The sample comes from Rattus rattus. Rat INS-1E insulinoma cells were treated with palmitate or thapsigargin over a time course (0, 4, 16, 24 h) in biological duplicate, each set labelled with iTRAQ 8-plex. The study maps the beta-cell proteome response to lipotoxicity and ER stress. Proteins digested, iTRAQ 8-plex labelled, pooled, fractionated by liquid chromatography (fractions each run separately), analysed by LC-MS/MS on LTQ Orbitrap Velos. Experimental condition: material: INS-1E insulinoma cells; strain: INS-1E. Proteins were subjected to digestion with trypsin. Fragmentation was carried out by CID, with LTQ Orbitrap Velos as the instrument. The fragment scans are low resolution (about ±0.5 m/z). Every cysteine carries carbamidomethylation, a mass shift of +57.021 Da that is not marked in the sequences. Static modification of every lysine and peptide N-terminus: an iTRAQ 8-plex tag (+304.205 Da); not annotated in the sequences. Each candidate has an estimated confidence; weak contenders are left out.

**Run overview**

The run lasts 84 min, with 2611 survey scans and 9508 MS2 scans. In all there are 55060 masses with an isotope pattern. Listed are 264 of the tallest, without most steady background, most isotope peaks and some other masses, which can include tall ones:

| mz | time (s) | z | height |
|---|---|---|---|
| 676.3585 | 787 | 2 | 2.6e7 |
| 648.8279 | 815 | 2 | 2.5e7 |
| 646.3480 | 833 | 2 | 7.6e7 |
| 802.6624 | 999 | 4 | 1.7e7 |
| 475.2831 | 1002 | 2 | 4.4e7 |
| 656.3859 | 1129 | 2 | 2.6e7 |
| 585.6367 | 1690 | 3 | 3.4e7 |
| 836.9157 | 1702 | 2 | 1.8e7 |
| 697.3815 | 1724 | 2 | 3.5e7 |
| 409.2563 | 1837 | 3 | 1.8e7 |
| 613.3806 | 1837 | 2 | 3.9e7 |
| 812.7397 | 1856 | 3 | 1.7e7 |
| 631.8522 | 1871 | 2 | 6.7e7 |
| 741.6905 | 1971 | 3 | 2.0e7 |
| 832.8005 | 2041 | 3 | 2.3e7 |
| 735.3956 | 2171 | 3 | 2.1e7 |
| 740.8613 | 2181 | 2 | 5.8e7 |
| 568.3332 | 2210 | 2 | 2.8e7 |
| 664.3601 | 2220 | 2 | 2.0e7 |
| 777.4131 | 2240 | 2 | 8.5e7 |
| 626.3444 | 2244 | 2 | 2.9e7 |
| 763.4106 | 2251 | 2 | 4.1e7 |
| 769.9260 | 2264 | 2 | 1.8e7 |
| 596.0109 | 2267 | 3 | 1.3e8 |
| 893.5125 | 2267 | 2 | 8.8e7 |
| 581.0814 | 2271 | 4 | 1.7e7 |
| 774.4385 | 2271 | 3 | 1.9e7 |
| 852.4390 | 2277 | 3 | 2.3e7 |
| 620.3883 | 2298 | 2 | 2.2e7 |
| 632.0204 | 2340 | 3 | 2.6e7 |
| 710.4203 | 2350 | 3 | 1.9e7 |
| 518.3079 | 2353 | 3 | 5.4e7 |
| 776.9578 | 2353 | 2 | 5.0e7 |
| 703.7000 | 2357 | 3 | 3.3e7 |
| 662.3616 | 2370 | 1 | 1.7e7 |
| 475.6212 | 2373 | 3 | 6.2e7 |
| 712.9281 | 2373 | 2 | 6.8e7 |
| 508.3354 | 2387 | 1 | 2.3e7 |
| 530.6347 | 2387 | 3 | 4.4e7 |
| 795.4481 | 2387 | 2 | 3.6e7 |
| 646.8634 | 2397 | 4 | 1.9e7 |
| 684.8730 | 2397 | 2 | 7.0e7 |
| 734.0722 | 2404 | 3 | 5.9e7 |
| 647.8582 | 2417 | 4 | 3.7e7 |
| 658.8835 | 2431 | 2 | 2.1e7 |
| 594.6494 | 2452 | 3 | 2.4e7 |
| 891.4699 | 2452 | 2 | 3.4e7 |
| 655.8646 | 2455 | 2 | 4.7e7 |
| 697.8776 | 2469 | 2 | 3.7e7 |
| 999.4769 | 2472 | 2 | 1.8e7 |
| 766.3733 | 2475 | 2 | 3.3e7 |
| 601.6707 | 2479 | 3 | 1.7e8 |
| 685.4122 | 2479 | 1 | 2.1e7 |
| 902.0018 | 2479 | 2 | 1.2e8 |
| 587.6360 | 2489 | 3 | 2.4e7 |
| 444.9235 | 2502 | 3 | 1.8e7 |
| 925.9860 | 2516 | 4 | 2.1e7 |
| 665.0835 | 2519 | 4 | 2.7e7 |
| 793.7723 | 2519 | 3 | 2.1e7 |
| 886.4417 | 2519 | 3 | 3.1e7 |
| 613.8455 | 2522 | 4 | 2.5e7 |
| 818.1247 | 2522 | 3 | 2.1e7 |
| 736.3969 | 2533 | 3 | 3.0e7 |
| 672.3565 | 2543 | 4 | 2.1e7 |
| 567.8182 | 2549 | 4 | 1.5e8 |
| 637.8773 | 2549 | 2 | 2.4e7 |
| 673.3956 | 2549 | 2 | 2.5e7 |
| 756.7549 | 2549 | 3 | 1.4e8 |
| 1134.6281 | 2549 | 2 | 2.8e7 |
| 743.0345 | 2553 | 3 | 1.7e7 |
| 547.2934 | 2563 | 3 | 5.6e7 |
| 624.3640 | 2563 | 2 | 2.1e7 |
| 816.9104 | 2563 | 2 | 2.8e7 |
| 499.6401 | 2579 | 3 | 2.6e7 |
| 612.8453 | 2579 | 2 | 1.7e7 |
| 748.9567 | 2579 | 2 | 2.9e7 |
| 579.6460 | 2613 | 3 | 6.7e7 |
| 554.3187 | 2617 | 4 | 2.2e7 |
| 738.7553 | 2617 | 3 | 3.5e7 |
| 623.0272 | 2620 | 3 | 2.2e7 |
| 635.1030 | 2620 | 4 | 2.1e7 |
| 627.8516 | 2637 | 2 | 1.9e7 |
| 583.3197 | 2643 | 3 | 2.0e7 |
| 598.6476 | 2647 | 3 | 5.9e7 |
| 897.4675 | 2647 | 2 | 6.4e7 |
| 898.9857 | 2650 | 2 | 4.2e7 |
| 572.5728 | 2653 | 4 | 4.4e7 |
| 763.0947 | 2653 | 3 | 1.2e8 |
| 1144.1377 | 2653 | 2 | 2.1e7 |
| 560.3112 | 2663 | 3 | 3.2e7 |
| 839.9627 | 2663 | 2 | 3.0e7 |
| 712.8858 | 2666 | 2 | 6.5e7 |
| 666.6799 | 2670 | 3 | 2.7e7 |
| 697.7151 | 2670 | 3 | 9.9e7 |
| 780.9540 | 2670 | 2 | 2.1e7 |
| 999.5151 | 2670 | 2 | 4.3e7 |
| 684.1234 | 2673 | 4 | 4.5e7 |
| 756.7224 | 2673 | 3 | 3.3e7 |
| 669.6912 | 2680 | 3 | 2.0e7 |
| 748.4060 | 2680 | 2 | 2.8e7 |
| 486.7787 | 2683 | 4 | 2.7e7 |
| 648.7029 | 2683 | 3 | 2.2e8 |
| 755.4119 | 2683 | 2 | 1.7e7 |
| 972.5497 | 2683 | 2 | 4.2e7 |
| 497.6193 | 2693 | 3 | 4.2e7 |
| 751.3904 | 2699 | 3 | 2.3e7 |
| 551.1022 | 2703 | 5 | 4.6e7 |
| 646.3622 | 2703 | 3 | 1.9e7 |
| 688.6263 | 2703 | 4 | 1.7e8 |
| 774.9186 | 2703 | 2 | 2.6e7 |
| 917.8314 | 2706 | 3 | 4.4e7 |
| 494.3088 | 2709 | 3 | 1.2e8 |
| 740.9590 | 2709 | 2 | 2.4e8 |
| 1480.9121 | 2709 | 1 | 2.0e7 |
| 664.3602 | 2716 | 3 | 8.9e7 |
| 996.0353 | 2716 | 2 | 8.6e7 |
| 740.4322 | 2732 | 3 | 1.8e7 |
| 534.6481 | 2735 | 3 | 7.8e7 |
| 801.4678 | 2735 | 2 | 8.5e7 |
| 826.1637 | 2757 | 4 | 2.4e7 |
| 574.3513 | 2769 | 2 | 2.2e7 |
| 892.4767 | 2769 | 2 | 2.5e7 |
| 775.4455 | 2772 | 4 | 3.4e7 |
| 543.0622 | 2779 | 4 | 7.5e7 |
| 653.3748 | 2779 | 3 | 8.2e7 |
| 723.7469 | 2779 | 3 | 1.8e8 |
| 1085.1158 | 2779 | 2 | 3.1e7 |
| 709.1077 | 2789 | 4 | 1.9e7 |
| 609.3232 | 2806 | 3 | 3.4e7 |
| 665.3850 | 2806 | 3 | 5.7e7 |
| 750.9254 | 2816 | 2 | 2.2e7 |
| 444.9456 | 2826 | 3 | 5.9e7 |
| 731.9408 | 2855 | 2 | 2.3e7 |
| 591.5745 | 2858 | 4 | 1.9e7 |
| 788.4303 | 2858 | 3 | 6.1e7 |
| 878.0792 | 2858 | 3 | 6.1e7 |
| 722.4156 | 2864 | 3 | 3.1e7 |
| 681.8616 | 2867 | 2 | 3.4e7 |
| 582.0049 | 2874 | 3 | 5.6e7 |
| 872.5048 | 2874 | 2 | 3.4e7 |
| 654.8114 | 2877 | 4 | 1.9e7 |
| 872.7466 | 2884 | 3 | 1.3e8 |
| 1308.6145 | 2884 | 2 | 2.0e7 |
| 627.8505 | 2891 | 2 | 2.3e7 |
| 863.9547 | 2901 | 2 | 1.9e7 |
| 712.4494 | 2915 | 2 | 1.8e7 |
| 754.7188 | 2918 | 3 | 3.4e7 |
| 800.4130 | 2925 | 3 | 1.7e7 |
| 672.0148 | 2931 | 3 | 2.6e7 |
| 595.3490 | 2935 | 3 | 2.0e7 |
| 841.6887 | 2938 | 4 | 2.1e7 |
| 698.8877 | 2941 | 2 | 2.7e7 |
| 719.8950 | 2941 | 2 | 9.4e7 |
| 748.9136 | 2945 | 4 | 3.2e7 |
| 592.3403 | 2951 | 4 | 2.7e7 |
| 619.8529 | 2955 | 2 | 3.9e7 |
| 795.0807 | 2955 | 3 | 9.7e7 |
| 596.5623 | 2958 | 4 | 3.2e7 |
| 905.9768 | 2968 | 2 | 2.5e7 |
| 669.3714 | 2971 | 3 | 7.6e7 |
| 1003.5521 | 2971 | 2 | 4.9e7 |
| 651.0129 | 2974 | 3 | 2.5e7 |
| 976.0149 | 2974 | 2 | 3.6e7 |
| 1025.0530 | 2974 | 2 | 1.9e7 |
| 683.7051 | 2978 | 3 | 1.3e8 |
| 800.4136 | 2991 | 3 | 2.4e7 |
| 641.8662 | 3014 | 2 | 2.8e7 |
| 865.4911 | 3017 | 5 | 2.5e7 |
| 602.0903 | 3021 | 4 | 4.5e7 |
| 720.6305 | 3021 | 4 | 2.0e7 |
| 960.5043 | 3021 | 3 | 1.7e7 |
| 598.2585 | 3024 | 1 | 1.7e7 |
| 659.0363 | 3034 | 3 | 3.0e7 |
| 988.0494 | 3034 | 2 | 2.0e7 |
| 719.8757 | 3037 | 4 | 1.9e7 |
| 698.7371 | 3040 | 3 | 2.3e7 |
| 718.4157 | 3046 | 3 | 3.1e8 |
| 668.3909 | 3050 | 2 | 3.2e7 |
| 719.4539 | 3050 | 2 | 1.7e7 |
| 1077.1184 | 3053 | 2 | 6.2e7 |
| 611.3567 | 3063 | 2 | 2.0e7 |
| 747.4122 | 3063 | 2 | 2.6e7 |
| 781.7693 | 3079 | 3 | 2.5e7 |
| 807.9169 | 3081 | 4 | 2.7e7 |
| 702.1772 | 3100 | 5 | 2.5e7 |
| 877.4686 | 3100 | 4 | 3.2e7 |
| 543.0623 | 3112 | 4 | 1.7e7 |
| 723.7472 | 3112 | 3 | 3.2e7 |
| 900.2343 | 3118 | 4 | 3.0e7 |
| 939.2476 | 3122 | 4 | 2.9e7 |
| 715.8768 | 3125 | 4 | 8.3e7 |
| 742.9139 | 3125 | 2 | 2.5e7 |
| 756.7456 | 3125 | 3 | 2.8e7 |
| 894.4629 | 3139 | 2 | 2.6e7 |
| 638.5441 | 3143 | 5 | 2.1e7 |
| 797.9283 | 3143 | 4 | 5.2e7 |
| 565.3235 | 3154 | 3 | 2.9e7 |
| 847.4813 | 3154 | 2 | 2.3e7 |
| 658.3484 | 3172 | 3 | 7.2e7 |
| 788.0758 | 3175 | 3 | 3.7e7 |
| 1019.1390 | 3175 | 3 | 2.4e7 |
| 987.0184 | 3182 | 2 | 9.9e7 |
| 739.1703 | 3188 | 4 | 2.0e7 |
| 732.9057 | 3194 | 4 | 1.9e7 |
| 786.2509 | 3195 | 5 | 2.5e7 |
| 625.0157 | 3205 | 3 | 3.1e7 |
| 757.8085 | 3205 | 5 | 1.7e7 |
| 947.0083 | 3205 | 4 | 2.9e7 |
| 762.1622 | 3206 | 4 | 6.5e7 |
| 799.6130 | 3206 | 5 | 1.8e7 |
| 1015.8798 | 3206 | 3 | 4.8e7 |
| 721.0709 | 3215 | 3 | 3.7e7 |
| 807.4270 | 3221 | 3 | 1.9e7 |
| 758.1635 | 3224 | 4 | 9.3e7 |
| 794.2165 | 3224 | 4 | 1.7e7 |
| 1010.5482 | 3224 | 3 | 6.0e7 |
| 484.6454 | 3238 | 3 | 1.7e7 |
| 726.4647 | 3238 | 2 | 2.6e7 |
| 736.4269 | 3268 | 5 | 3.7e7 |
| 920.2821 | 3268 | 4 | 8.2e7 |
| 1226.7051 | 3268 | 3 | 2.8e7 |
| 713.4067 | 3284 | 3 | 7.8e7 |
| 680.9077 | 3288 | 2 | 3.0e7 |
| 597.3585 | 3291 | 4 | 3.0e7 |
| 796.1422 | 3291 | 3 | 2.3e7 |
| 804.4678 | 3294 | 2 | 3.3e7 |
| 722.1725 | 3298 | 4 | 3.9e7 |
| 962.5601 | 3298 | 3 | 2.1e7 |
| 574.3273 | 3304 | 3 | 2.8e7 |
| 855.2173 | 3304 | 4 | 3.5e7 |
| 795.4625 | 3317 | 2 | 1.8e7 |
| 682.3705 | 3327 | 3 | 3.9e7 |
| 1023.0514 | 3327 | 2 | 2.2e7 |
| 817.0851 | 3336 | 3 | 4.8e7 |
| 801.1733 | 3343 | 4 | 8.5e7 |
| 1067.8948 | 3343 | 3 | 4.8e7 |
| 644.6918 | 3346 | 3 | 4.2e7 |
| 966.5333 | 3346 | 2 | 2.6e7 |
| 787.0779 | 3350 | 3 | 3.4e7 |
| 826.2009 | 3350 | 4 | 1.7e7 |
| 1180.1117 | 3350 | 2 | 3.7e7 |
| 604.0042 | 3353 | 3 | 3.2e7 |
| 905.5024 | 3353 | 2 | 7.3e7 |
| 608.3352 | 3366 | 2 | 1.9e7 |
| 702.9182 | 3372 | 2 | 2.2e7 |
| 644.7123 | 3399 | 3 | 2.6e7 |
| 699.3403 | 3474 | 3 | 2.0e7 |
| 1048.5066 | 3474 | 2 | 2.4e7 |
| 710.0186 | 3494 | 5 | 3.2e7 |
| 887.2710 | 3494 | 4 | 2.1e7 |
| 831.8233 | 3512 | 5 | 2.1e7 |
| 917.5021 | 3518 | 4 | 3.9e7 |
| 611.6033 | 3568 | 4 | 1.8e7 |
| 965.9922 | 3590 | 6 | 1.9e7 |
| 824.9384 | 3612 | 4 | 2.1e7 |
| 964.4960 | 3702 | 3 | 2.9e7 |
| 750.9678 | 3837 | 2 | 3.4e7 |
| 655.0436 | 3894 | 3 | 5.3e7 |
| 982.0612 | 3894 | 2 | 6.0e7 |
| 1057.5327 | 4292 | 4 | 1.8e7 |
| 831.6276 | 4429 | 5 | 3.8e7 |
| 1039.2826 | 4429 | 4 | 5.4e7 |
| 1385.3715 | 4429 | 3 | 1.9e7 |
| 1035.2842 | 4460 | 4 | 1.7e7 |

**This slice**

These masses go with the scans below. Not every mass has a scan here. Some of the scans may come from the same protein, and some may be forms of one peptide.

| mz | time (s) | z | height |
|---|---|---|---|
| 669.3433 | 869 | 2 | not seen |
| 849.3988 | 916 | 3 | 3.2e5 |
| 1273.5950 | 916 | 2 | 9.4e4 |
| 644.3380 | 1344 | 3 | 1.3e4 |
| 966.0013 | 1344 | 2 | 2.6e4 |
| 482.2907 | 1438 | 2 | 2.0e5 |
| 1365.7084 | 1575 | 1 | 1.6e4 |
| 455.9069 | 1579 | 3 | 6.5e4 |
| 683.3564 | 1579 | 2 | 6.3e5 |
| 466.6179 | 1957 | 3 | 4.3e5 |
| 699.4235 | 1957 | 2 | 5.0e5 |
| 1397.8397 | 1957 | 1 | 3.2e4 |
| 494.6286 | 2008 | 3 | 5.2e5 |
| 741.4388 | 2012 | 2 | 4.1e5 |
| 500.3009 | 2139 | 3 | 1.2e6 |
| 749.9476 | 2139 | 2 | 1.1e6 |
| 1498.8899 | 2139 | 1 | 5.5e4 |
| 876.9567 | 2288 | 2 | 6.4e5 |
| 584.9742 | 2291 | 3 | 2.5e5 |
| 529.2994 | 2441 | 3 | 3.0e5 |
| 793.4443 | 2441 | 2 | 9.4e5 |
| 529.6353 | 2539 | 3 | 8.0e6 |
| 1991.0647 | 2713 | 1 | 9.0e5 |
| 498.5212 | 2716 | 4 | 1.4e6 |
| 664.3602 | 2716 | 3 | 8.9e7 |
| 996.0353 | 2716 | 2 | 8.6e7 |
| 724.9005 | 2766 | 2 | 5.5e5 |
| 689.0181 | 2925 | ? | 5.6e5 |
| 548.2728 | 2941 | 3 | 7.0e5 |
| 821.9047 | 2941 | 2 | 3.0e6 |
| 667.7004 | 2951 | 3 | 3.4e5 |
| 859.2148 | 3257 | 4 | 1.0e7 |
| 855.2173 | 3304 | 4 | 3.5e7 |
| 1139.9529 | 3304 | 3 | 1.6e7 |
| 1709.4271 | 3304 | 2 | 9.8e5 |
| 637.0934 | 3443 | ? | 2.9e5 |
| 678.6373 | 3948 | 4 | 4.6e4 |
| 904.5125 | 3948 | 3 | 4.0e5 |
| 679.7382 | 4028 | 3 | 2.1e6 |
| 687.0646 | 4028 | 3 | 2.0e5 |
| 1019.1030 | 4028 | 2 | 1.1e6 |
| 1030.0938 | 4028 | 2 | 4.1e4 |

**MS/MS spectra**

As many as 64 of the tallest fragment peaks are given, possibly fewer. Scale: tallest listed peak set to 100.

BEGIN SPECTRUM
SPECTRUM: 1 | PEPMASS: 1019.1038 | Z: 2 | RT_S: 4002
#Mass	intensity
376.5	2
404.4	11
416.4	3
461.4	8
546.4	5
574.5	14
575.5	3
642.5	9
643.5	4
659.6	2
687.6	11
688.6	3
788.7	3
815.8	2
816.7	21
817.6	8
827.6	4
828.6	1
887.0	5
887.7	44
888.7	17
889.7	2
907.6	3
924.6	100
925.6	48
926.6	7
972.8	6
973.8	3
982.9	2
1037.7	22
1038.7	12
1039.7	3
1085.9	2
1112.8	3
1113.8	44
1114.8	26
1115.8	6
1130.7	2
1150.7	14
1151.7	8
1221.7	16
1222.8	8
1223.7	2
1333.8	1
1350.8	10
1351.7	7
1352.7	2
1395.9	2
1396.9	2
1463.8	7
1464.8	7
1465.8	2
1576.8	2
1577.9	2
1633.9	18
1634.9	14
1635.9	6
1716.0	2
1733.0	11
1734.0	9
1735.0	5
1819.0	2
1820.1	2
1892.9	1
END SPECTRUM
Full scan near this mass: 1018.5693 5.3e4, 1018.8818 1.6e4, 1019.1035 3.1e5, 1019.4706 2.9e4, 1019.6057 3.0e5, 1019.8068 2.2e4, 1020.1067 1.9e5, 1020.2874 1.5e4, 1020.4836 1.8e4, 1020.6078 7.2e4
Ranked matches:
- VGLLEALLPGQPEAVAR | almost certain
Peak annotations:
416.4 y4
642.5 y6
827.6 y8
924.6 y9
1037.7 y10
1150.7 y11
1221.7 y12
1350.8 y13
1463.8 y14
1633.9 y16
404.4 b1
461.4 b2
574.5 b3
687.6 b4
816.7 b5
887.7 b6
1113.8 b8
1395.9 b11
907.6 y9-NH3
1333.8 y13-NH3
982.9 b7-H2O
376.5 a1
546.4 a3
788.7 a5
972.8 a7
575.5 b3 iso1
643.5 y6 iso1
688.6 b4 iso1
817.6 b5 iso1
828.6 y8 iso1
888.7 b6 iso1
925.6 y9 iso1
1038.7 y10 iso1
1114.8 b8 iso1
1151.7 y11 iso1
1222.8 y12 iso1
1351.7 y13 iso1
1396.9 b11 iso1
1464.8 y14 iso1
1634.9 y16 iso1

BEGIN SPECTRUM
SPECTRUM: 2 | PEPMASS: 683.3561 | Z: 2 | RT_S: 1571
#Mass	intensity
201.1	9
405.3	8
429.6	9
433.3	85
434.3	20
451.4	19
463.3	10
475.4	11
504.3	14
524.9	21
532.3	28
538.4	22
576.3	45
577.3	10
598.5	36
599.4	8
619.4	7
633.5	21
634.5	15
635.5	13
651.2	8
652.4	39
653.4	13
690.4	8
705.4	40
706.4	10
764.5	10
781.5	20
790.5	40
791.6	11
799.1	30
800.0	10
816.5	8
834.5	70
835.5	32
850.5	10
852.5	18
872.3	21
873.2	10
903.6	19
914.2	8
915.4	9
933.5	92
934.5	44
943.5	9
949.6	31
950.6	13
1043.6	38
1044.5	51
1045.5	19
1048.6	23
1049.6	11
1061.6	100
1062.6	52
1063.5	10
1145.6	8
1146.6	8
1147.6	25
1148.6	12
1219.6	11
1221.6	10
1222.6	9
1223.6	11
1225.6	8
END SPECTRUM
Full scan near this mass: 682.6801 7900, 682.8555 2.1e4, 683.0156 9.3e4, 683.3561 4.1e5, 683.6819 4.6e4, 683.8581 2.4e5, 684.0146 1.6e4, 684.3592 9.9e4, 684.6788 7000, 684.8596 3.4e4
Ranked matches:
- QVEELCQR | almost certain
Peak annotations:
463.3 y3
576.3 y4
705.4 y5
834.5 y6
933.5 y7
433.3 b1
532.3 b2
790.5 b4
903.6 b5
405.3 a1
504.3 a2
633.5 a3
434.3 b1 iso1
577.3 y4 iso1
706.4 y5 iso1
791.6 b4 iso1
835.5 y6 iso1
934.5 y7 iso1

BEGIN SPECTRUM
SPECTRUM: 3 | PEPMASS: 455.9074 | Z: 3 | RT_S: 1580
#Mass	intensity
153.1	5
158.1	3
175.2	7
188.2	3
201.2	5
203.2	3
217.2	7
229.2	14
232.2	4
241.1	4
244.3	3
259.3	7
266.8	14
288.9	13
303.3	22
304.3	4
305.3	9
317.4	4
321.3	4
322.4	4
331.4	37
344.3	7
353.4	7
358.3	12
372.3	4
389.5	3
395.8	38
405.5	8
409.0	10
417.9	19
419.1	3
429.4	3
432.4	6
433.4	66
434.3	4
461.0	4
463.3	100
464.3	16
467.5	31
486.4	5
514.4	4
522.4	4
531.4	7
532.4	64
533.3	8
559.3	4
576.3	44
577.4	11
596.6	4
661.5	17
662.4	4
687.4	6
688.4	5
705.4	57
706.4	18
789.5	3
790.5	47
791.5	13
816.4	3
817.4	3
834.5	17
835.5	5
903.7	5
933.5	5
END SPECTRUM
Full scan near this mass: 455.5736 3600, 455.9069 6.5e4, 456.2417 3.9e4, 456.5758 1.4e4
The same neutral mass as scan 2, at another charge and at about the same time. Recurring here: that scan's b1, b4, b5, y3, y4, y5, y6 and y7.
Ranked matches:
- QVEELCQR | almost certain
Peak annotations:
175.2 y1
303.3 y2
463.3 y3
232.2 y3++
576.3 y4
288.9 y4++
705.4 y5
353.4 y5++
834.5 y6
417.9 y6++
933.5 y7
467.5 y7++
433.4 b1
266.8 b2++
661.5 b3
331.4 b3++
790.5 b4
395.8 b4++
903.7 b5
687.4 y5-H2O
816.4 y6-H2O
409.0 y6-H2O++
514.4 b2-H2O
532.4 b2 or b6++
434.3 b1 iso1
464.3 y3 iso1
577.4 y4 iso1
662.4 b3 iso1
706.4 y5 iso1
791.5 b4 iso1
835.5 y6 iso1

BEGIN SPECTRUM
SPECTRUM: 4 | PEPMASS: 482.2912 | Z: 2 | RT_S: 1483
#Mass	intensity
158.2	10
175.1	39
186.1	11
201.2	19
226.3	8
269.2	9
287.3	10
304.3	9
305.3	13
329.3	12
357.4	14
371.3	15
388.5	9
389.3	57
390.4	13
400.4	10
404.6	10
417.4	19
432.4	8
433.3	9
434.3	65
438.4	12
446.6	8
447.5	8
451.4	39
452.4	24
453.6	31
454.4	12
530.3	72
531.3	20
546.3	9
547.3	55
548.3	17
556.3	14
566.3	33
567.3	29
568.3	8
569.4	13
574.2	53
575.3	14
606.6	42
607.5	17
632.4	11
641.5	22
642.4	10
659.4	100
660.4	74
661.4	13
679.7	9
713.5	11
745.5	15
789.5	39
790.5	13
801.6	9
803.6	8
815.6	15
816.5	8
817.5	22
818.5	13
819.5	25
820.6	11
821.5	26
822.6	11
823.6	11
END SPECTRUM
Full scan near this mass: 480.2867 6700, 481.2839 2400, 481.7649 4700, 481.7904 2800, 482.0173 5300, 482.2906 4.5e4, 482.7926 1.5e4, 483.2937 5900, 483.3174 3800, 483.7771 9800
Ranked matches: unassigned

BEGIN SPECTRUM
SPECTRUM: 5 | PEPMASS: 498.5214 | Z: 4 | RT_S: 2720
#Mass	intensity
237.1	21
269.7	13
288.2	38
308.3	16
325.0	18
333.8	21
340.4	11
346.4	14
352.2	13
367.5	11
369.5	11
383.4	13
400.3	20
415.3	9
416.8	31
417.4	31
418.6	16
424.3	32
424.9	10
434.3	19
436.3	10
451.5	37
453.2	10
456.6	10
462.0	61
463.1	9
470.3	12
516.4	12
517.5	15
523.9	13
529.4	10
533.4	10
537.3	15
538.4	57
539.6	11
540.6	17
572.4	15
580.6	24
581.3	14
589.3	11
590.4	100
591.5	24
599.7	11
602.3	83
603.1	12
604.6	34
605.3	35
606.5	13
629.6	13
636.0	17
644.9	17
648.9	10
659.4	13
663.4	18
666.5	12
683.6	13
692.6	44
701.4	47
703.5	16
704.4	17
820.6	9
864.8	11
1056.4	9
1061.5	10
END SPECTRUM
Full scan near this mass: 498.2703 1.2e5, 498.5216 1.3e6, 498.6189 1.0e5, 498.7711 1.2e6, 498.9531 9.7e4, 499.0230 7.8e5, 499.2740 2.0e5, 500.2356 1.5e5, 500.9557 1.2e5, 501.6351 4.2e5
Ranked matches:
- EGVIECSFVQSK | almost certain
Peak annotations:
451.5 y1
538.4 y2
666.5 y3
383.4 y4++
580.6 y7++
644.9 y8++
701.4 y9++
434.3 b1
590.4 b3
703.5 b4
540.6 b7++
663.4 b9++
572.4 b3-H2O
591.5 b3 iso1

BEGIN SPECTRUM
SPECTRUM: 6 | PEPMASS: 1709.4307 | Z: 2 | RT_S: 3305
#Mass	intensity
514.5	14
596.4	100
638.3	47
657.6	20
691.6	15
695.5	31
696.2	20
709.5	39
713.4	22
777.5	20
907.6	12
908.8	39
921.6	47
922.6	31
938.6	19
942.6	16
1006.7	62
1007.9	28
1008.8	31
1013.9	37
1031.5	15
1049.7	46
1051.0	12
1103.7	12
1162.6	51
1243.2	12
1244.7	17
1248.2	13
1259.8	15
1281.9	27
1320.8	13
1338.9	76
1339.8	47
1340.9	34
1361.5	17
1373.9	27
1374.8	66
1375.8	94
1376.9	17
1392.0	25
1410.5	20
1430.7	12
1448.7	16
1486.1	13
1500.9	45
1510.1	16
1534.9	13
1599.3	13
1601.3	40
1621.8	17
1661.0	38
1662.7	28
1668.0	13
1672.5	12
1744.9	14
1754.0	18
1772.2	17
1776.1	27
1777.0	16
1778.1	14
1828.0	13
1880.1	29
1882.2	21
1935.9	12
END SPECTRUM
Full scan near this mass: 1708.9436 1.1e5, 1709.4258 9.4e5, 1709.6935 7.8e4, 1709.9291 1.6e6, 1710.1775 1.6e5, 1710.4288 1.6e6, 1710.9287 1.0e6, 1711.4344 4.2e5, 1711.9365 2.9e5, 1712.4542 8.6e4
Ranked matches:
- GYLGPEQLPDCLKGCDVVVIPAGVPR | almost certain
Peak annotations:
596.4 y6
709.5 y7
907.6 y9
1006.7 y10
1281.9 y12
1338.9 y13
942.6 y15++
638.3 b3
695.5 b4
921.6 b6
1049.7 b7
1162.6 b8
1259.8 b9
1374.8 b10
1534.9 b11
691.6 y7-H2O
1103.7 y11-H2O
1320.8 y13-H2O
922.6 b6 iso1
1007.9 y10 iso1
1339.8 y13 iso1

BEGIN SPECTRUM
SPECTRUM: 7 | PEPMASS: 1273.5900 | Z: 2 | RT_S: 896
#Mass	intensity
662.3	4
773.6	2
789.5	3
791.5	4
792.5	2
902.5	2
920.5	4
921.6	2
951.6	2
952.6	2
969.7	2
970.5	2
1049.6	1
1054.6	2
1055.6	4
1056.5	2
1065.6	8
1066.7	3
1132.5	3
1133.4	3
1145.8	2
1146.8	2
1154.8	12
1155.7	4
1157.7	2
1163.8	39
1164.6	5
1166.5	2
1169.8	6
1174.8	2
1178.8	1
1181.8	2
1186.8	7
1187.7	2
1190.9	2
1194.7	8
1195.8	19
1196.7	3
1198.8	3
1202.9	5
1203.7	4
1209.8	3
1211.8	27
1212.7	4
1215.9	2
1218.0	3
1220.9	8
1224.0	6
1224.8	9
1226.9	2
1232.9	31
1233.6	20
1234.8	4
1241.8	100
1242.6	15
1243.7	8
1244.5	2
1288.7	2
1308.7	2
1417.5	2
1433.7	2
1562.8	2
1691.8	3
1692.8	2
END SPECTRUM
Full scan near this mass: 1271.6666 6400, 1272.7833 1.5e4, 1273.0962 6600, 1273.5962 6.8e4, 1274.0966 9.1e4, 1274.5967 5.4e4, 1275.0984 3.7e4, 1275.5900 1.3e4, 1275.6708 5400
Ranked matches:
- ARQEFEERM[Oxidation]EEESQSQGR | highly likely
Peak annotations:
662.3 y6
791.5 y7
920.5 y8
789.5 b4
1065.6 b6
1194.7 b7
902.5 y8-H2O
792.5 y7 iso1
921.6 y8 iso1
1066.7 b6 iso1

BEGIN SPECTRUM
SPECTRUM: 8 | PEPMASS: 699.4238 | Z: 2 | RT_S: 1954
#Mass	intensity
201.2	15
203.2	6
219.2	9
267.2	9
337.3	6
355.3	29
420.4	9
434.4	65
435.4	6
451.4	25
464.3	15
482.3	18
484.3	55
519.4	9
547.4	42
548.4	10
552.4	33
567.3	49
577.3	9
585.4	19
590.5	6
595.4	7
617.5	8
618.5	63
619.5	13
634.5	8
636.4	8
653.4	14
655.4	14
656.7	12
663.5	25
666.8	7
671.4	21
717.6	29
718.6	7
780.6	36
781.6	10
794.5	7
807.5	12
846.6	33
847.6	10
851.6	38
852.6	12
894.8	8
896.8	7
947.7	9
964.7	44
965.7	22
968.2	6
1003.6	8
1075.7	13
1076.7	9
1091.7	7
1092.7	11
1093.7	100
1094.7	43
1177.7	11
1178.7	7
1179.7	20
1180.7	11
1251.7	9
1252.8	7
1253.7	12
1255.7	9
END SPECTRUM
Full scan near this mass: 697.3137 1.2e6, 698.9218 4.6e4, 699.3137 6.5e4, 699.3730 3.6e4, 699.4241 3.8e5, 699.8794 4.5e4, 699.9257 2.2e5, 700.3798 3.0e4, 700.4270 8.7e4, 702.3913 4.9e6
Ranked matches:
- ELAVETK | almost certain
Peak annotations:
451.4 y1
552.4 y2
780.6 y4
851.6 y5
964.7 y6
434.4 b1
547.4 b2
618.5 b3
717.6 b4
846.6 b5
947.7 b6
663.5 y3-H2O
519.4 a2
590.5 a3
435.4 b1 iso1
548.4 b2 iso1
619.5 b3 iso1
718.6 b4 iso1
781.6 y4 iso1
847.6 b5 iso1
852.6 y5 iso1
965.7 y6 iso1

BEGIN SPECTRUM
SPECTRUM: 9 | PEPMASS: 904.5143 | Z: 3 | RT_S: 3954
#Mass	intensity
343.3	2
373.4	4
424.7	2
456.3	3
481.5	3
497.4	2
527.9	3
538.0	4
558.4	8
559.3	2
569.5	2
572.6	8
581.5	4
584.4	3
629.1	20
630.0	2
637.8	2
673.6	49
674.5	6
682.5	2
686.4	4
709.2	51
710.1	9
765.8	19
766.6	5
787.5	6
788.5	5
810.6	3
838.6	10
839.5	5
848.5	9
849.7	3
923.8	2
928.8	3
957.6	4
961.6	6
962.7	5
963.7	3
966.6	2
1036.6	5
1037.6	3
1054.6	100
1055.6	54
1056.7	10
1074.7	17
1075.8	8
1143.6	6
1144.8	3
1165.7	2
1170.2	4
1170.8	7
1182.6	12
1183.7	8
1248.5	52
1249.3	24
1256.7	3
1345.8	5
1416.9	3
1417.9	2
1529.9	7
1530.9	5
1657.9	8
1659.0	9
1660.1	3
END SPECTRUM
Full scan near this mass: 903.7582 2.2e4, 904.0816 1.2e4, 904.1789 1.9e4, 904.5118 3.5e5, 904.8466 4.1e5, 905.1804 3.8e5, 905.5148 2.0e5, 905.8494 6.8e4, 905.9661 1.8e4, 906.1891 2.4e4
Ranked matches:
- TEEAILISLAALQPGLTQGGARPT | almost certain
Peak annotations:
373.4 y3
558.4 y6
686.4 y7
787.5 y8
957.6 y10
1054.6 y11
527.9 y11++
1182.6 y12
848.5 b5
961.6 b6
1074.7 b7
1345.8 b10
673.6 b10++
1416.9 b11
709.2 b11++
1529.9 b12
765.8 b12++
1657.9 b13
1170.2 b21++
1248.5 b22++
1036.6 y11-H2O
810.6 y17-H2O++
1143.6 b8-H2O
1256.7 b9-H2O
559.3 y6 iso1
849.7 b5 iso1
1055.6 y11 iso1
1075.8 b7 iso1
1144.8 b8-H2O iso1
1183.7 y12 iso1
1417.9 b11 iso1
1530.9 b12 iso1
1659.0 b13 iso1

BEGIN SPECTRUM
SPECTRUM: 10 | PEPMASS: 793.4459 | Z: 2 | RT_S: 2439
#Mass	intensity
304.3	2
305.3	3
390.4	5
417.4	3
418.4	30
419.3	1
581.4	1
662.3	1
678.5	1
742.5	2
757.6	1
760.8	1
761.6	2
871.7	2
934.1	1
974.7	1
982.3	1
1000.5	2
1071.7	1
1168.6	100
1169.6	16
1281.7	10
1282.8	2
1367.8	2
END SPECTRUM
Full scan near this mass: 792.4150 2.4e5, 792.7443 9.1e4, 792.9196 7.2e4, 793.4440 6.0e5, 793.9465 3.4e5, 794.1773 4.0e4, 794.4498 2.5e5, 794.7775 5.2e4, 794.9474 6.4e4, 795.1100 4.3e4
Ranked matches:
- IPAEETAQLGPR | highly likely
Peak annotations:
871.7 y8
1168.6 y11
418.4 b1
390.4 a1
419.3 b1 iso1
1169.6 y11 iso1

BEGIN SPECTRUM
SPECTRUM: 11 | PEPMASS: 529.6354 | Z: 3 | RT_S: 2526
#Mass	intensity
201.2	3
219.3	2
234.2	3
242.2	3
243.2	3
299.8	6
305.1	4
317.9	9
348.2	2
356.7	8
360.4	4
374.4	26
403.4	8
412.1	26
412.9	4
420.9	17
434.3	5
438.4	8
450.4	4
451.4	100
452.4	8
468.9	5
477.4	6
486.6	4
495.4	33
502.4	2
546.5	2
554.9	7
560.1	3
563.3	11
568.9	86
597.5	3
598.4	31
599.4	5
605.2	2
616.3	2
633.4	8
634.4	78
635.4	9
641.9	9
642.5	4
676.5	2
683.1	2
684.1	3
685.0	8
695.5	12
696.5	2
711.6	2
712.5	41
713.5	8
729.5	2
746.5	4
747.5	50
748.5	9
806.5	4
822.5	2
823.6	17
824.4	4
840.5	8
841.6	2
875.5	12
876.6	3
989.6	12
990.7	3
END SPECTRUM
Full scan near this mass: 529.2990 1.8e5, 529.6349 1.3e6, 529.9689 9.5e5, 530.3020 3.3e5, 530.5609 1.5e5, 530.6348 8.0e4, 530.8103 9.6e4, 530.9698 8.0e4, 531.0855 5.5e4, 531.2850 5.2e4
Ranked matches:
- EEAIQNFK | almost certain
Peak annotations:
451.4 y1
598.4 y2
299.8 y2++
712.5 y3
356.7 y3++
840.5 y4
420.9 y4++
477.4 y5++
563.3 b2
634.4 b3
317.9 b3++
747.5 b4
374.4 b4++
875.5 b5
438.4 b5++
989.6 b6
495.4 b6++
568.9 b7++
695.5 y3-NH3
823.6 y4-NH3
616.3 b3-H2O
729.5 b4-H2O
452.4 y1 iso1
599.4 y2 iso1
635.4 b3 iso1
696.5 y3-NH3 iso1
713.5 y3 iso1
748.5 b4 iso1
824.4 y4-NH3 iso1
841.6 y4 iso1
876.6 b5 iso1
990.7 b6 iso1

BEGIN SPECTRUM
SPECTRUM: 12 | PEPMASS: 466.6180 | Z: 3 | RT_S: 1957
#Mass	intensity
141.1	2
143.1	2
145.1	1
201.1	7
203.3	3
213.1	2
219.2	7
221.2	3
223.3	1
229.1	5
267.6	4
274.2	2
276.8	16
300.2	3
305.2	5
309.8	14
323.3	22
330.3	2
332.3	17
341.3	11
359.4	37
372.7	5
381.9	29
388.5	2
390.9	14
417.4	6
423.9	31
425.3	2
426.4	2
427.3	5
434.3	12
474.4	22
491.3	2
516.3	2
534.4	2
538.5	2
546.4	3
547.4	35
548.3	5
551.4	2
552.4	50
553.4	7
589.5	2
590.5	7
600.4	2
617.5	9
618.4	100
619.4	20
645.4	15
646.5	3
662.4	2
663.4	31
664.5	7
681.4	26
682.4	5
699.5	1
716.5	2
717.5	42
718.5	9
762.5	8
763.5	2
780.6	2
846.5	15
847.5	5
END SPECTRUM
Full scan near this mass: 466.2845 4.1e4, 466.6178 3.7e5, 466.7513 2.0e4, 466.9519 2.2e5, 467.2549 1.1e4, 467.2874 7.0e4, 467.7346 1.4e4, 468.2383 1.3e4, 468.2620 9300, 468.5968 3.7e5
The same neutral mass as scan 8, at another charge and at about the same time. Shared peaks include that scan's b1, b2, b3, b4, b5 and y2.
Ranked matches:
- ELAVETK | almost certain
Peak annotations:
552.4 y2
276.8 y2++
681.4 y3
341.3 y3++
390.9 y4++
434.3 b1
547.4 b2
618.4 b3
309.8 b3++
717.5 b4
359.4 b4++
846.5 b5
423.9 b5++
534.4 y2-H2O
663.4 y3-H2O
381.9 y4-H2O++
590.5 a3
548.3 b2 iso1
553.4 y2 iso1
619.4 b3 iso1
682.4 y3 iso1
718.5 b4 iso1
847.5 b5 iso1

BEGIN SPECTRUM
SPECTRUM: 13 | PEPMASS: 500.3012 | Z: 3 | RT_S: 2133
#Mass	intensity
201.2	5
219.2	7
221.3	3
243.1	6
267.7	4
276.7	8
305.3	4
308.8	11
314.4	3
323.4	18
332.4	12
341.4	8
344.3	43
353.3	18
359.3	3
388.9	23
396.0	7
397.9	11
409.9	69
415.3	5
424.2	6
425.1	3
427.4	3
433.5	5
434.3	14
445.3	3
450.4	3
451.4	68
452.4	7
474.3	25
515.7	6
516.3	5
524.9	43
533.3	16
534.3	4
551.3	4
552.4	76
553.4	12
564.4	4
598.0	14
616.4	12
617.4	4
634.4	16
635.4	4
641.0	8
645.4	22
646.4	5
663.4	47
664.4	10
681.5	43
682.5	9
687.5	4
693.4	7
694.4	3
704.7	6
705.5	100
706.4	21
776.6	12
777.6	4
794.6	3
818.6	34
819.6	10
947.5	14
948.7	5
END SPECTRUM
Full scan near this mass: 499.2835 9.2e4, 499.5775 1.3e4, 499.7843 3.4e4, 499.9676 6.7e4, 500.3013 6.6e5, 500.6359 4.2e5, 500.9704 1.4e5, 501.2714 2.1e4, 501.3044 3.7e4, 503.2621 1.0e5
Ranked matches:
- EVTAIETK | almost certain
Peak annotations:
451.4 y1
552.4 y2
276.7 y2++
681.5 y3
794.6 y4
397.9 y4++
434.3 b1
634.4 b3
705.5 b4
353.3 b4++
818.6 b5
409.9 b5++
947.5 b6
474.3 b6++
524.9 b7++
663.4 y3-H2O
388.9 y4-H2O++
616.4 b3-H2O
687.5 b4-H2O
344.3 b4-H2O++
533.3 b2 or y7++
452.4 y1 iso1
553.4 y2 iso1
617.4 b3-H2O iso1
635.4 b3 iso1
682.5 y3 iso1
706.4 b4 iso1
819.6 b5 iso1
948.7 b6 iso1

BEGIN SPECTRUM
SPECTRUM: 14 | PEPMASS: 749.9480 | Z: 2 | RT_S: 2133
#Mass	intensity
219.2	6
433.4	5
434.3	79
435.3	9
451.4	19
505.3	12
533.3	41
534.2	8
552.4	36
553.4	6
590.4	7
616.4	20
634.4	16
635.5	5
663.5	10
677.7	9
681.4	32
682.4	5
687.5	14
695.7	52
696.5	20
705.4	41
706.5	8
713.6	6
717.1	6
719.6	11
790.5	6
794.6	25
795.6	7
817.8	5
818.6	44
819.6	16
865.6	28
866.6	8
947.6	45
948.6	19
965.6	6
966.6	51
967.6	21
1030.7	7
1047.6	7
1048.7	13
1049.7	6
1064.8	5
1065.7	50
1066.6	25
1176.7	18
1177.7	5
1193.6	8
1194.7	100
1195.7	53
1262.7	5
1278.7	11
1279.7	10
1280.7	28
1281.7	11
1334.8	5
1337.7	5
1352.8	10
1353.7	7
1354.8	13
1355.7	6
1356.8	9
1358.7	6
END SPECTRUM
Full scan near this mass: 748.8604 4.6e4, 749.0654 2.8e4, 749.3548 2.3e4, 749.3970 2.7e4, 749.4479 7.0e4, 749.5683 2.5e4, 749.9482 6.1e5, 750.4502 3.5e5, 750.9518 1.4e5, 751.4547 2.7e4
The same neutral mass as scan 13, in a different charge state and at about the same time. Shared peaks include scan 13's b3, b4, b5, b6, y1, y2, y3 and y4.
Ranked matches:
- EVTAIETK | almost certain
Peak annotations:
451.4 y1
552.4 y2
681.4 y3
794.6 y4
865.6 y5
966.6 y6
1065.7 y7
434.3 b1
533.3 b2
634.4 b3
705.4 b4
818.6 b5
947.6 b6
663.5 y3-H2O
1047.6 y7-H2O
616.4 b3-H2O
687.5 b4-H2O
1030.7 b7-H2O
505.3 a2
790.5 a5
1048.7 b7 or y7-NH3
435.3 b1 iso1
534.2 b2 iso1
553.4 y2 iso1
635.5 b3 iso1
682.4 y3 iso1
706.5 b4 iso1
795.6 y4 iso1
819.6 b5 iso1
866.6 y5 iso1
967.6 y6 iso1
1066.6 y7 iso1

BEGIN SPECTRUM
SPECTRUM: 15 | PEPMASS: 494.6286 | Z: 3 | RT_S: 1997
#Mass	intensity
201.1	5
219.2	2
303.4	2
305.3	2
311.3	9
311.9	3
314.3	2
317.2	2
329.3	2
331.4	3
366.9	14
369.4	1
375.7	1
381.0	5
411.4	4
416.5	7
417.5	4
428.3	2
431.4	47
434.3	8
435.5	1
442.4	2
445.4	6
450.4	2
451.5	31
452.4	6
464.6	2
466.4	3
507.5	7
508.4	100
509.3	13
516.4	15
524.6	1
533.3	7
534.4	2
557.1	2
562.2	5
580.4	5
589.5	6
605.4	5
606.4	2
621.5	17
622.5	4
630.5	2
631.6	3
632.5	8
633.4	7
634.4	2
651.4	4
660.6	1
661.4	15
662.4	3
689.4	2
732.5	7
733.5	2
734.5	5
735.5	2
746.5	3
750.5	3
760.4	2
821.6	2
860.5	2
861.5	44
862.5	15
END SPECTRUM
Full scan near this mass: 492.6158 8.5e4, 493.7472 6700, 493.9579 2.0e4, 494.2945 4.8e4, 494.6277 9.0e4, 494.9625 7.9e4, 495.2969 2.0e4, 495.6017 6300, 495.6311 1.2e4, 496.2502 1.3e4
Ranked matches:
- EVQAEIGK | almost certain
Peak annotations:
451.5 y1
508.4 y2
621.5 y3
311.3 y3++
750.5 y4
411.4 y5++
533.3 b2
661.4 b3
732.5 b4
861.5 b5
431.4 b5++
366.9 b4++ or y4-H2O++
452.4 y1 iso1
509.3 y2 iso1
534.4 b2 iso1
622.5 y3 iso1
662.4 b3 iso1
862.5 b5 iso1

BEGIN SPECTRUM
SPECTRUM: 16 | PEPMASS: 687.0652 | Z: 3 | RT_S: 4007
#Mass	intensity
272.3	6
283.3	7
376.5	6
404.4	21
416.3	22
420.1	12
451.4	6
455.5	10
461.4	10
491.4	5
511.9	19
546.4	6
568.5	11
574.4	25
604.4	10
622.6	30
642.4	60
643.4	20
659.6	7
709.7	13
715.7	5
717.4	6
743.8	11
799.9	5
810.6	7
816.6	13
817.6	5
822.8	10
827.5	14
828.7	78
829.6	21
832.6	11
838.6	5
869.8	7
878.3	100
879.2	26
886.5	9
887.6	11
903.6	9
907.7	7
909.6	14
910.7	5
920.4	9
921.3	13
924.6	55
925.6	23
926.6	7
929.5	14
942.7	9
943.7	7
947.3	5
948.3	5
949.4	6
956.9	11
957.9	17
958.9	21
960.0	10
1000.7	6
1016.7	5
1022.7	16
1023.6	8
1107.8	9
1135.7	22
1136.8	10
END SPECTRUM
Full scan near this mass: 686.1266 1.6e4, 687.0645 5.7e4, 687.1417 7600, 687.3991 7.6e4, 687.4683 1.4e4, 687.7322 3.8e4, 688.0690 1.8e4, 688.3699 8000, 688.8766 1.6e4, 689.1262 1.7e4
Against scan 1, the neutral mass is about 21.98 Da heavier. Shared peaks include scan 1's b1, b2, b3, y4, y6, y8 and y9. Shifted by that mass: that scan's b5 to 838.6, b6 to 909.6, b8 to 1135.7.
Ranked matches:
- VGLLEALLPGQPEAVAR, carrying a sodium ion in place of a proton (+21.982 Da) at an undetermined site | highly likely
Peak annotations:
416.3 y4
642.4 y6
827.5 y8
924.6 y9
743.8 y14++
799.9 y15++
828.7 y16++
404.4 b1
461.4 b2
574.4 b3
838.6 b5
909.6 b6
1022.7 b7
1135.7 b8
568.5 b8++
709.7 b11++
822.8 b13++
907.7 b15++
376.5 a1
546.4 a3
659.6 a4
643.4 y6 iso1
910.7 b6 iso1
925.6 y9 iso1
1023.6 b7 iso1
1136.8 b8 iso1

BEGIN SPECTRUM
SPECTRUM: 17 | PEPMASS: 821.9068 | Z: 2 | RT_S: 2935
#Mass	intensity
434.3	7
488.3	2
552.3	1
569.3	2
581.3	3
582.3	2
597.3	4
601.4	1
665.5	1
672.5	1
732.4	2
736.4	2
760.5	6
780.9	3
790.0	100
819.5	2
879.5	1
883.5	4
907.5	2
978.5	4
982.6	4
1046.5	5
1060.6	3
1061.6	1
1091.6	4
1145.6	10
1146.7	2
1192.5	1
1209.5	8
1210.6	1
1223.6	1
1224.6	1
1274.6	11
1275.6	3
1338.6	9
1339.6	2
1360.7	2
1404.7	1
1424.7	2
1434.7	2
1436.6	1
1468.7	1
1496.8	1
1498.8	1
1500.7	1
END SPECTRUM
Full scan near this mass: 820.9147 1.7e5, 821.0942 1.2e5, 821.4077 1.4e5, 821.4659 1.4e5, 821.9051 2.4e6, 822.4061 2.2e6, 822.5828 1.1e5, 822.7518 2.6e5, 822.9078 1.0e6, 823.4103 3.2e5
Ranked matches:
- EYYFAITM[Oxidation]ER | almost certain
Peak annotations:
883.5 y7
1046.5 y8
1209.5 y9
434.3 b1
597.3 b2
760.5 b3
907.5 b4
978.5 b5
1091.6 b6
732.4 a3
1210.6 y9 iso1

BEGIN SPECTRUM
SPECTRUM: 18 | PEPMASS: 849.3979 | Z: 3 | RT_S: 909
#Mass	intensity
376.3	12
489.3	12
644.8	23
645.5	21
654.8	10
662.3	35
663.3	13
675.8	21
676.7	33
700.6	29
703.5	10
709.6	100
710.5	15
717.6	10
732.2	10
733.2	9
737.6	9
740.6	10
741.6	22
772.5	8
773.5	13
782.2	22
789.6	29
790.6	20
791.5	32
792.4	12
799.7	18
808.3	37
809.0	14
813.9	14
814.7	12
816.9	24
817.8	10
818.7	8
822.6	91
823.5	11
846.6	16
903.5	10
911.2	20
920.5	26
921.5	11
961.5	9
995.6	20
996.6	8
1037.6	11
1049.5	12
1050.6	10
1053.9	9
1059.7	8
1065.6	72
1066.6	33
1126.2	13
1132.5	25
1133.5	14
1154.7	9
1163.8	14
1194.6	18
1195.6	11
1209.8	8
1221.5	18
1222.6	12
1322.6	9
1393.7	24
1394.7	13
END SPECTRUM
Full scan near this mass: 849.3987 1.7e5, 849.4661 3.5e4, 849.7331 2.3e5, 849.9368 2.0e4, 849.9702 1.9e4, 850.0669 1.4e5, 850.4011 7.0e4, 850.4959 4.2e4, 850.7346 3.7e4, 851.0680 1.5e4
Same neutral mass as scan 7, in a different charge state and at about the same time. Shared peaks include that scan's b4, b6, b7, y6, y7 and y8.
Ranked matches:
- ARQEFEERM[Oxidation]EEESQSQGR | almost certain
Peak annotations:
662.3 y6
791.5 y7
920.5 y8
1049.5 y9
676.7 y11++
741.6 y12++
376.3 b1
789.6 b4
1065.6 b6
1194.6 b7
813.9 b10++
773.5 y7-H2O
903.5 y8-NH3
772.5 b4-NH3 or b16+++
663.3 y6 iso1
792.4 y7 iso1
921.5 y8 iso1
1066.6 b6 iso1
1195.6 b7 iso1

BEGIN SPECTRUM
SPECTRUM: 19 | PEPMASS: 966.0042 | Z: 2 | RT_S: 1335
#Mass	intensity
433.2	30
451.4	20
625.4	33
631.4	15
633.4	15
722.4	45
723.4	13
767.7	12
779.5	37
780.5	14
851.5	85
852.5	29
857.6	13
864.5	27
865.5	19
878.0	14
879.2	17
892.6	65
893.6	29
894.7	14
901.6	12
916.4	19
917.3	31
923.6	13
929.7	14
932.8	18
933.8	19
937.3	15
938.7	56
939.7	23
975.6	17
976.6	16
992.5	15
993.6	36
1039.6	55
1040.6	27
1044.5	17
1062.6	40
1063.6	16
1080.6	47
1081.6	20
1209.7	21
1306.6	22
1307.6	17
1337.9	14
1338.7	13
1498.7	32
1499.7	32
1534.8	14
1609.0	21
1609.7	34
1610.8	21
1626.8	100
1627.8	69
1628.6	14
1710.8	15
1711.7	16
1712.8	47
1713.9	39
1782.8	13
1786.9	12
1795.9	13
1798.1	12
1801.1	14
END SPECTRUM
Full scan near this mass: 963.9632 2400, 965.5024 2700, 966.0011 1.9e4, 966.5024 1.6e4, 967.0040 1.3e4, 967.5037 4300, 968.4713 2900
Ranked matches:
- QCEGITSPESSK | almost certain
Peak annotations:
451.4 y1
625.4 y3
851.5 y5
938.7 y6
1039.6 y7
1209.7 y9
1338.7 y10
1498.7 y11
433.2 b1
722.4 b3
779.5 b4
892.6 b5
993.6 b6
1080.6 b7
1306.6 b9
975.6 b6-H2O
1062.6 b7-H2O
864.5 a5
723.4 b3 iso1
780.5 b4 iso1
852.5 y5 iso1
893.6 b5 iso1
939.7 y6 iso1
1040.6 y7 iso1
1081.6 b7 iso1
1307.6 b9 iso1
1499.7 y11 iso1

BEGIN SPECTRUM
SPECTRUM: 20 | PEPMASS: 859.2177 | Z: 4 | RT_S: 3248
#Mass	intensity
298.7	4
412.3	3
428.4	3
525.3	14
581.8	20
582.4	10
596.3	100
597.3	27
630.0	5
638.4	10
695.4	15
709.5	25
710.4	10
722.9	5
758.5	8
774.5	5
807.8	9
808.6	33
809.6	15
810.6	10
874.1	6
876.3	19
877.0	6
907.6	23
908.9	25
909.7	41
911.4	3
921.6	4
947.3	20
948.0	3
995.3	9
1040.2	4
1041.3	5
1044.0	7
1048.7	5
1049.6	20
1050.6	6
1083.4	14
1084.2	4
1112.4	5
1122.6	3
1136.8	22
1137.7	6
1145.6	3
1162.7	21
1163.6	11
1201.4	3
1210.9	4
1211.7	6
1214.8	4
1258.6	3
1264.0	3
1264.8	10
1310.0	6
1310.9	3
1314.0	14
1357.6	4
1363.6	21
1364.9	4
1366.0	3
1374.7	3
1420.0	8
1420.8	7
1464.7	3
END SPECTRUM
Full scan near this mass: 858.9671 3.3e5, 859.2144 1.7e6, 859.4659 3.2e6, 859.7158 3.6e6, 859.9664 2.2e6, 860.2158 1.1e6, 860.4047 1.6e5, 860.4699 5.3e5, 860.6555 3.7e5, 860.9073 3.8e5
Compared with scan 6, this peptide measures about 15.99 Da heavier. Recurring here: that scan's b3, b4, b6, b7, b8, y6, y7 and y9.
Ranked matches:
- GYLGPEQLP[Oxidation]DCLKGCDVVVIPAGVPR | about even
Peak annotations:
428.4 y4
596.3 y6
298.7 y6++
709.5 y7
808.6 y8
907.6 y9
1136.8 y18++
525.3 b2
638.4 b3
695.4 b4
921.6 b6
1049.6 b7
1162.7 b8
1048.7 b13++
1214.8 b16++
1314.0 b18++
1363.6 b19++
1420.0 b20++
877.0 y14-H2O++
774.5 b5-H2O
1145.6 b8-NH3
1258.6 b9-NH3
597.3 y6 iso1
710.4 y7 iso1
809.6 y8 iso1
1050.6 b7 iso1
1163.6 b8 iso1

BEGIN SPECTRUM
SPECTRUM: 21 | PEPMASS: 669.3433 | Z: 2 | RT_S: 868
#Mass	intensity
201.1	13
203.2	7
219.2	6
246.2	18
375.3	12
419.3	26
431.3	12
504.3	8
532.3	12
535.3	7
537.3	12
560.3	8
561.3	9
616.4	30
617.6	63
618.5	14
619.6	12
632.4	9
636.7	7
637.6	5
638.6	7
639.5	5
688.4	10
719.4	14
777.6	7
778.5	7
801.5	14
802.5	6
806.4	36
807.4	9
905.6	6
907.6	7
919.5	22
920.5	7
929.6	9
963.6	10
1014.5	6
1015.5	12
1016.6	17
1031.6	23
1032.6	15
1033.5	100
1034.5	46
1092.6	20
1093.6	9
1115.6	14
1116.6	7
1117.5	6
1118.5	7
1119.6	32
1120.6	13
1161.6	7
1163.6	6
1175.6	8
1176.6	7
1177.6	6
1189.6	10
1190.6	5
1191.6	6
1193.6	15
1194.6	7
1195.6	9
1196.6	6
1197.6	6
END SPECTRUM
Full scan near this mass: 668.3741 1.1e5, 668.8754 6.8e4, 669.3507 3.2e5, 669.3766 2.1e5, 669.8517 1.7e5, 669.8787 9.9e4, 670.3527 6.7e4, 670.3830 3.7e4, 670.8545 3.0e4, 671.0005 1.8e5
Ranked matches:
- NLSSAGEEAR | highly likely
Peak annotations:
246.2 y2
375.3 y3
504.3 y4
561.3 y5
632.4 y6
719.4 y7
806.4 y8
919.5 y9
419.3 b1
532.3 b2
777.6 b5
963.6 b7
1092.6 b8
1163.6 b9
688.4 b4-H2O
807.4 y8 iso1
920.5 y9 iso1
1093.6 b8 iso1

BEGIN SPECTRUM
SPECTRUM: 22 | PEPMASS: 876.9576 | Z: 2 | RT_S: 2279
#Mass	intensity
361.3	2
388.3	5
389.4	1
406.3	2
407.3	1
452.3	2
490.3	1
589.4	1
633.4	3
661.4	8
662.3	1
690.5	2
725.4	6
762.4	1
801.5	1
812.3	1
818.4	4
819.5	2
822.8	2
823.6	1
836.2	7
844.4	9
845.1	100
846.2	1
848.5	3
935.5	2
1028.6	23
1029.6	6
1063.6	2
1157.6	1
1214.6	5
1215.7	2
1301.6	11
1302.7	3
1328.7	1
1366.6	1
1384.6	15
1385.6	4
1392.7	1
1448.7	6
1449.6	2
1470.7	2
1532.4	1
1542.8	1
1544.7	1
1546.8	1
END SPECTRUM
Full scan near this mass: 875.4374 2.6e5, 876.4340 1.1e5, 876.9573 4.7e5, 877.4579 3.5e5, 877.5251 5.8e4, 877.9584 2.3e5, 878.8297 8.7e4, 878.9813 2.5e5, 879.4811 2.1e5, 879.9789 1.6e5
Ranked matches:
- M[Oxidation]SGEPIQTVESVR | almost certain
Peak annotations:
361.3 y3
490.3 y4
589.4 y5
690.5 y6
818.4 y7
1028.6 y9
1214.6 y11
1301.6 y12
452.3 b1
725.4 b4
935.5 b6
1063.6 b7
1392.7 b10
819.5 y7 iso1
1029.6 y9 iso1
1215.7 y11 iso1
1302.7 y12 iso1

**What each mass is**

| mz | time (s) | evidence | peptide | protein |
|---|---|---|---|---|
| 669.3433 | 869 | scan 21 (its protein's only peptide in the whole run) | NLSSAGEEAR | Pkp4 (rests on one peptide) |
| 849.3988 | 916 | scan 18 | ARQEFEERM[Oxidation]EEESQSQGR | Smc1a |
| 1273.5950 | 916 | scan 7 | ARQEFEERM[Oxidation]EEESQSQGR | Smc1a |
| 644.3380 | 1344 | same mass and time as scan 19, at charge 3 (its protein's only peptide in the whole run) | QCEGITSPESSK | Ppme1 (rests on one peptide) |
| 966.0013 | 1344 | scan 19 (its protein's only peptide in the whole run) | QCEGITSPESSK | Ppme1 (rests on one peptide) |
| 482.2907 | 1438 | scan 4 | unknown | - |
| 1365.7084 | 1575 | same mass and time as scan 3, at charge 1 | QVEELCQR | Rnf40 |
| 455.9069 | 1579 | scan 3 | QVEELCQR | Rnf40 |
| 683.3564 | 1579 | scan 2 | QVEELCQR | Rnf40 |
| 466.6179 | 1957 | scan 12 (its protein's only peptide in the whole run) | ELAVETK | Nsf (rests on one peptide) |
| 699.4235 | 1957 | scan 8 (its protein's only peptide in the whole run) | ELAVETK | Nsf (rests on one peptide) |
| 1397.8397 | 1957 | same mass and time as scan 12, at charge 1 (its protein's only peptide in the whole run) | ELAVETK | Nsf (rests on one peptide) |
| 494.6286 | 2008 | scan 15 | EVQAEIGK | Rnf40 |
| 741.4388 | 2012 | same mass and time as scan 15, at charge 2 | EVQAEIGK | Rnf40 |
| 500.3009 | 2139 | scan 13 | EVTAIETK | Smc1a |
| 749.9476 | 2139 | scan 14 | EVTAIETK | Smc1a |
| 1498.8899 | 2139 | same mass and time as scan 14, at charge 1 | EVTAIETK | Smc1a |
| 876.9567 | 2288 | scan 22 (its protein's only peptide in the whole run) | M[Oxidation]SGEPIQTVESVR | Rprd2 (rests on one peptide) |
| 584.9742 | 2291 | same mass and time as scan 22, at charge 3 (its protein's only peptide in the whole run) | M[Oxidation]SGEPIQTVESVR | Rprd2 (rests on one peptide) |
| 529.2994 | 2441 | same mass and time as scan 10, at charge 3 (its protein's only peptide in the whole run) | IPAEETAQLGPR | Spg11 (rests on one peptide) |
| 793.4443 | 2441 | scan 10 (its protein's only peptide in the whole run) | IPAEETAQLGPR | Spg11 (rests on one peptide) |
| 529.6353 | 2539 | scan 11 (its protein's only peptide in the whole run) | EEAIQNFK | Tcerg1 (rests on one peptide) |
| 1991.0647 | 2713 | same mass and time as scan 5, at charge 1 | EGVIECSFVQSK | Mdh2 |
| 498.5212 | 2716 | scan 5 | EGVIECSFVQSK | Mdh2 |
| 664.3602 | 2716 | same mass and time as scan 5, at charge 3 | EGVIECSFVQSK | Mdh2 |
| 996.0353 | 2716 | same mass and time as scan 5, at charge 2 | EGVIECSFVQSK | Mdh2 |
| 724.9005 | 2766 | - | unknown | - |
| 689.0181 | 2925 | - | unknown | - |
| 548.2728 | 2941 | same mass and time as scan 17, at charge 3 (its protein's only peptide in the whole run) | EYYFAITM[Oxidation]ER | Sucla2 (rests on one peptide) |
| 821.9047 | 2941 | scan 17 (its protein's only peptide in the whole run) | EYYFAITM[Oxidation]ER | Sucla2 (rests on one peptide) |
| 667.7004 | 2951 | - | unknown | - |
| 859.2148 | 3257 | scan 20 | GYLGPEQLP[Oxidation]DCLKGCDVVVIPAGVPR (uncertain) | Mdh2, if the peptide is right |
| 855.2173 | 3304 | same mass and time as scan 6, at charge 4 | GYLGPEQLPDCLKGCDVVVIPAGVPR | Mdh2 |
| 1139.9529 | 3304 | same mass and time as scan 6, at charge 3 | GYLGPEQLPDCLKGCDVVVIPAGVPR | Mdh2 |
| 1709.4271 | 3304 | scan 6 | GYLGPEQLPDCLKGCDVVVIPAGVPR | Mdh2 |
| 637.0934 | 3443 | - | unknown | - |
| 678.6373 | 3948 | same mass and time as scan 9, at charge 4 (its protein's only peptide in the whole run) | TEEAILISLAALQPGLTQGGARPT | Spout1 (rests on one peptide) |
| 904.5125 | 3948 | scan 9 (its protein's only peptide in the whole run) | TEEAILISLAALQPGLTQGGARPT | Spout1 (rests on one peptide) |
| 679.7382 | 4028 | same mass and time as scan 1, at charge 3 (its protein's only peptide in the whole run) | VGLLEALLPGQPEAVAR | Gss (rests on one peptide) |
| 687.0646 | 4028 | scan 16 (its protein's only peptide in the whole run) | VGLLEALLPGQPEAVAR with a sodium ion in place of a proton (+21.982 Da) (unlocalised) | Gss (rests on one peptide) |
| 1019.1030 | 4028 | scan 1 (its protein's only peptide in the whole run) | VGLLEALLPGQPEAVAR | Gss (rests on one peptide) |
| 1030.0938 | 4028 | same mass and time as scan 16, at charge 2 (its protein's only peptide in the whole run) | VGLLEALLPGQPEAVAR with a sodium ion in place of a proton (+21.982 Da) (unlocalised) | Gss (rests on one peptide) |

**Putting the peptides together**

- Scans 2, 3 and 15: 2 peptides of E3 ubiquitin-protein ligase BRE1B (Rnf40, Q8CJB9, Rattus norvegicus). These scans cover residues 206-213 and 511-518 of its 1002 residues.
- Scans 5 and 6: 2 peptides of Malate dehydrogenase, mitochondrial (Mdh2, P04636, Rattus norvegicus). These scans cover residues 79-104 and 270-281 of its 338 residues. Scan 20 may belong here too.
- Scans 7, 13, 14 and 18: 2 peptides of Structural maintenance of chromosomes protein 1A (Smc1a, Q9Z1M9, Rattus norvegicus). These scans cover residues 346-363 and 911-918 of its 1233 residues.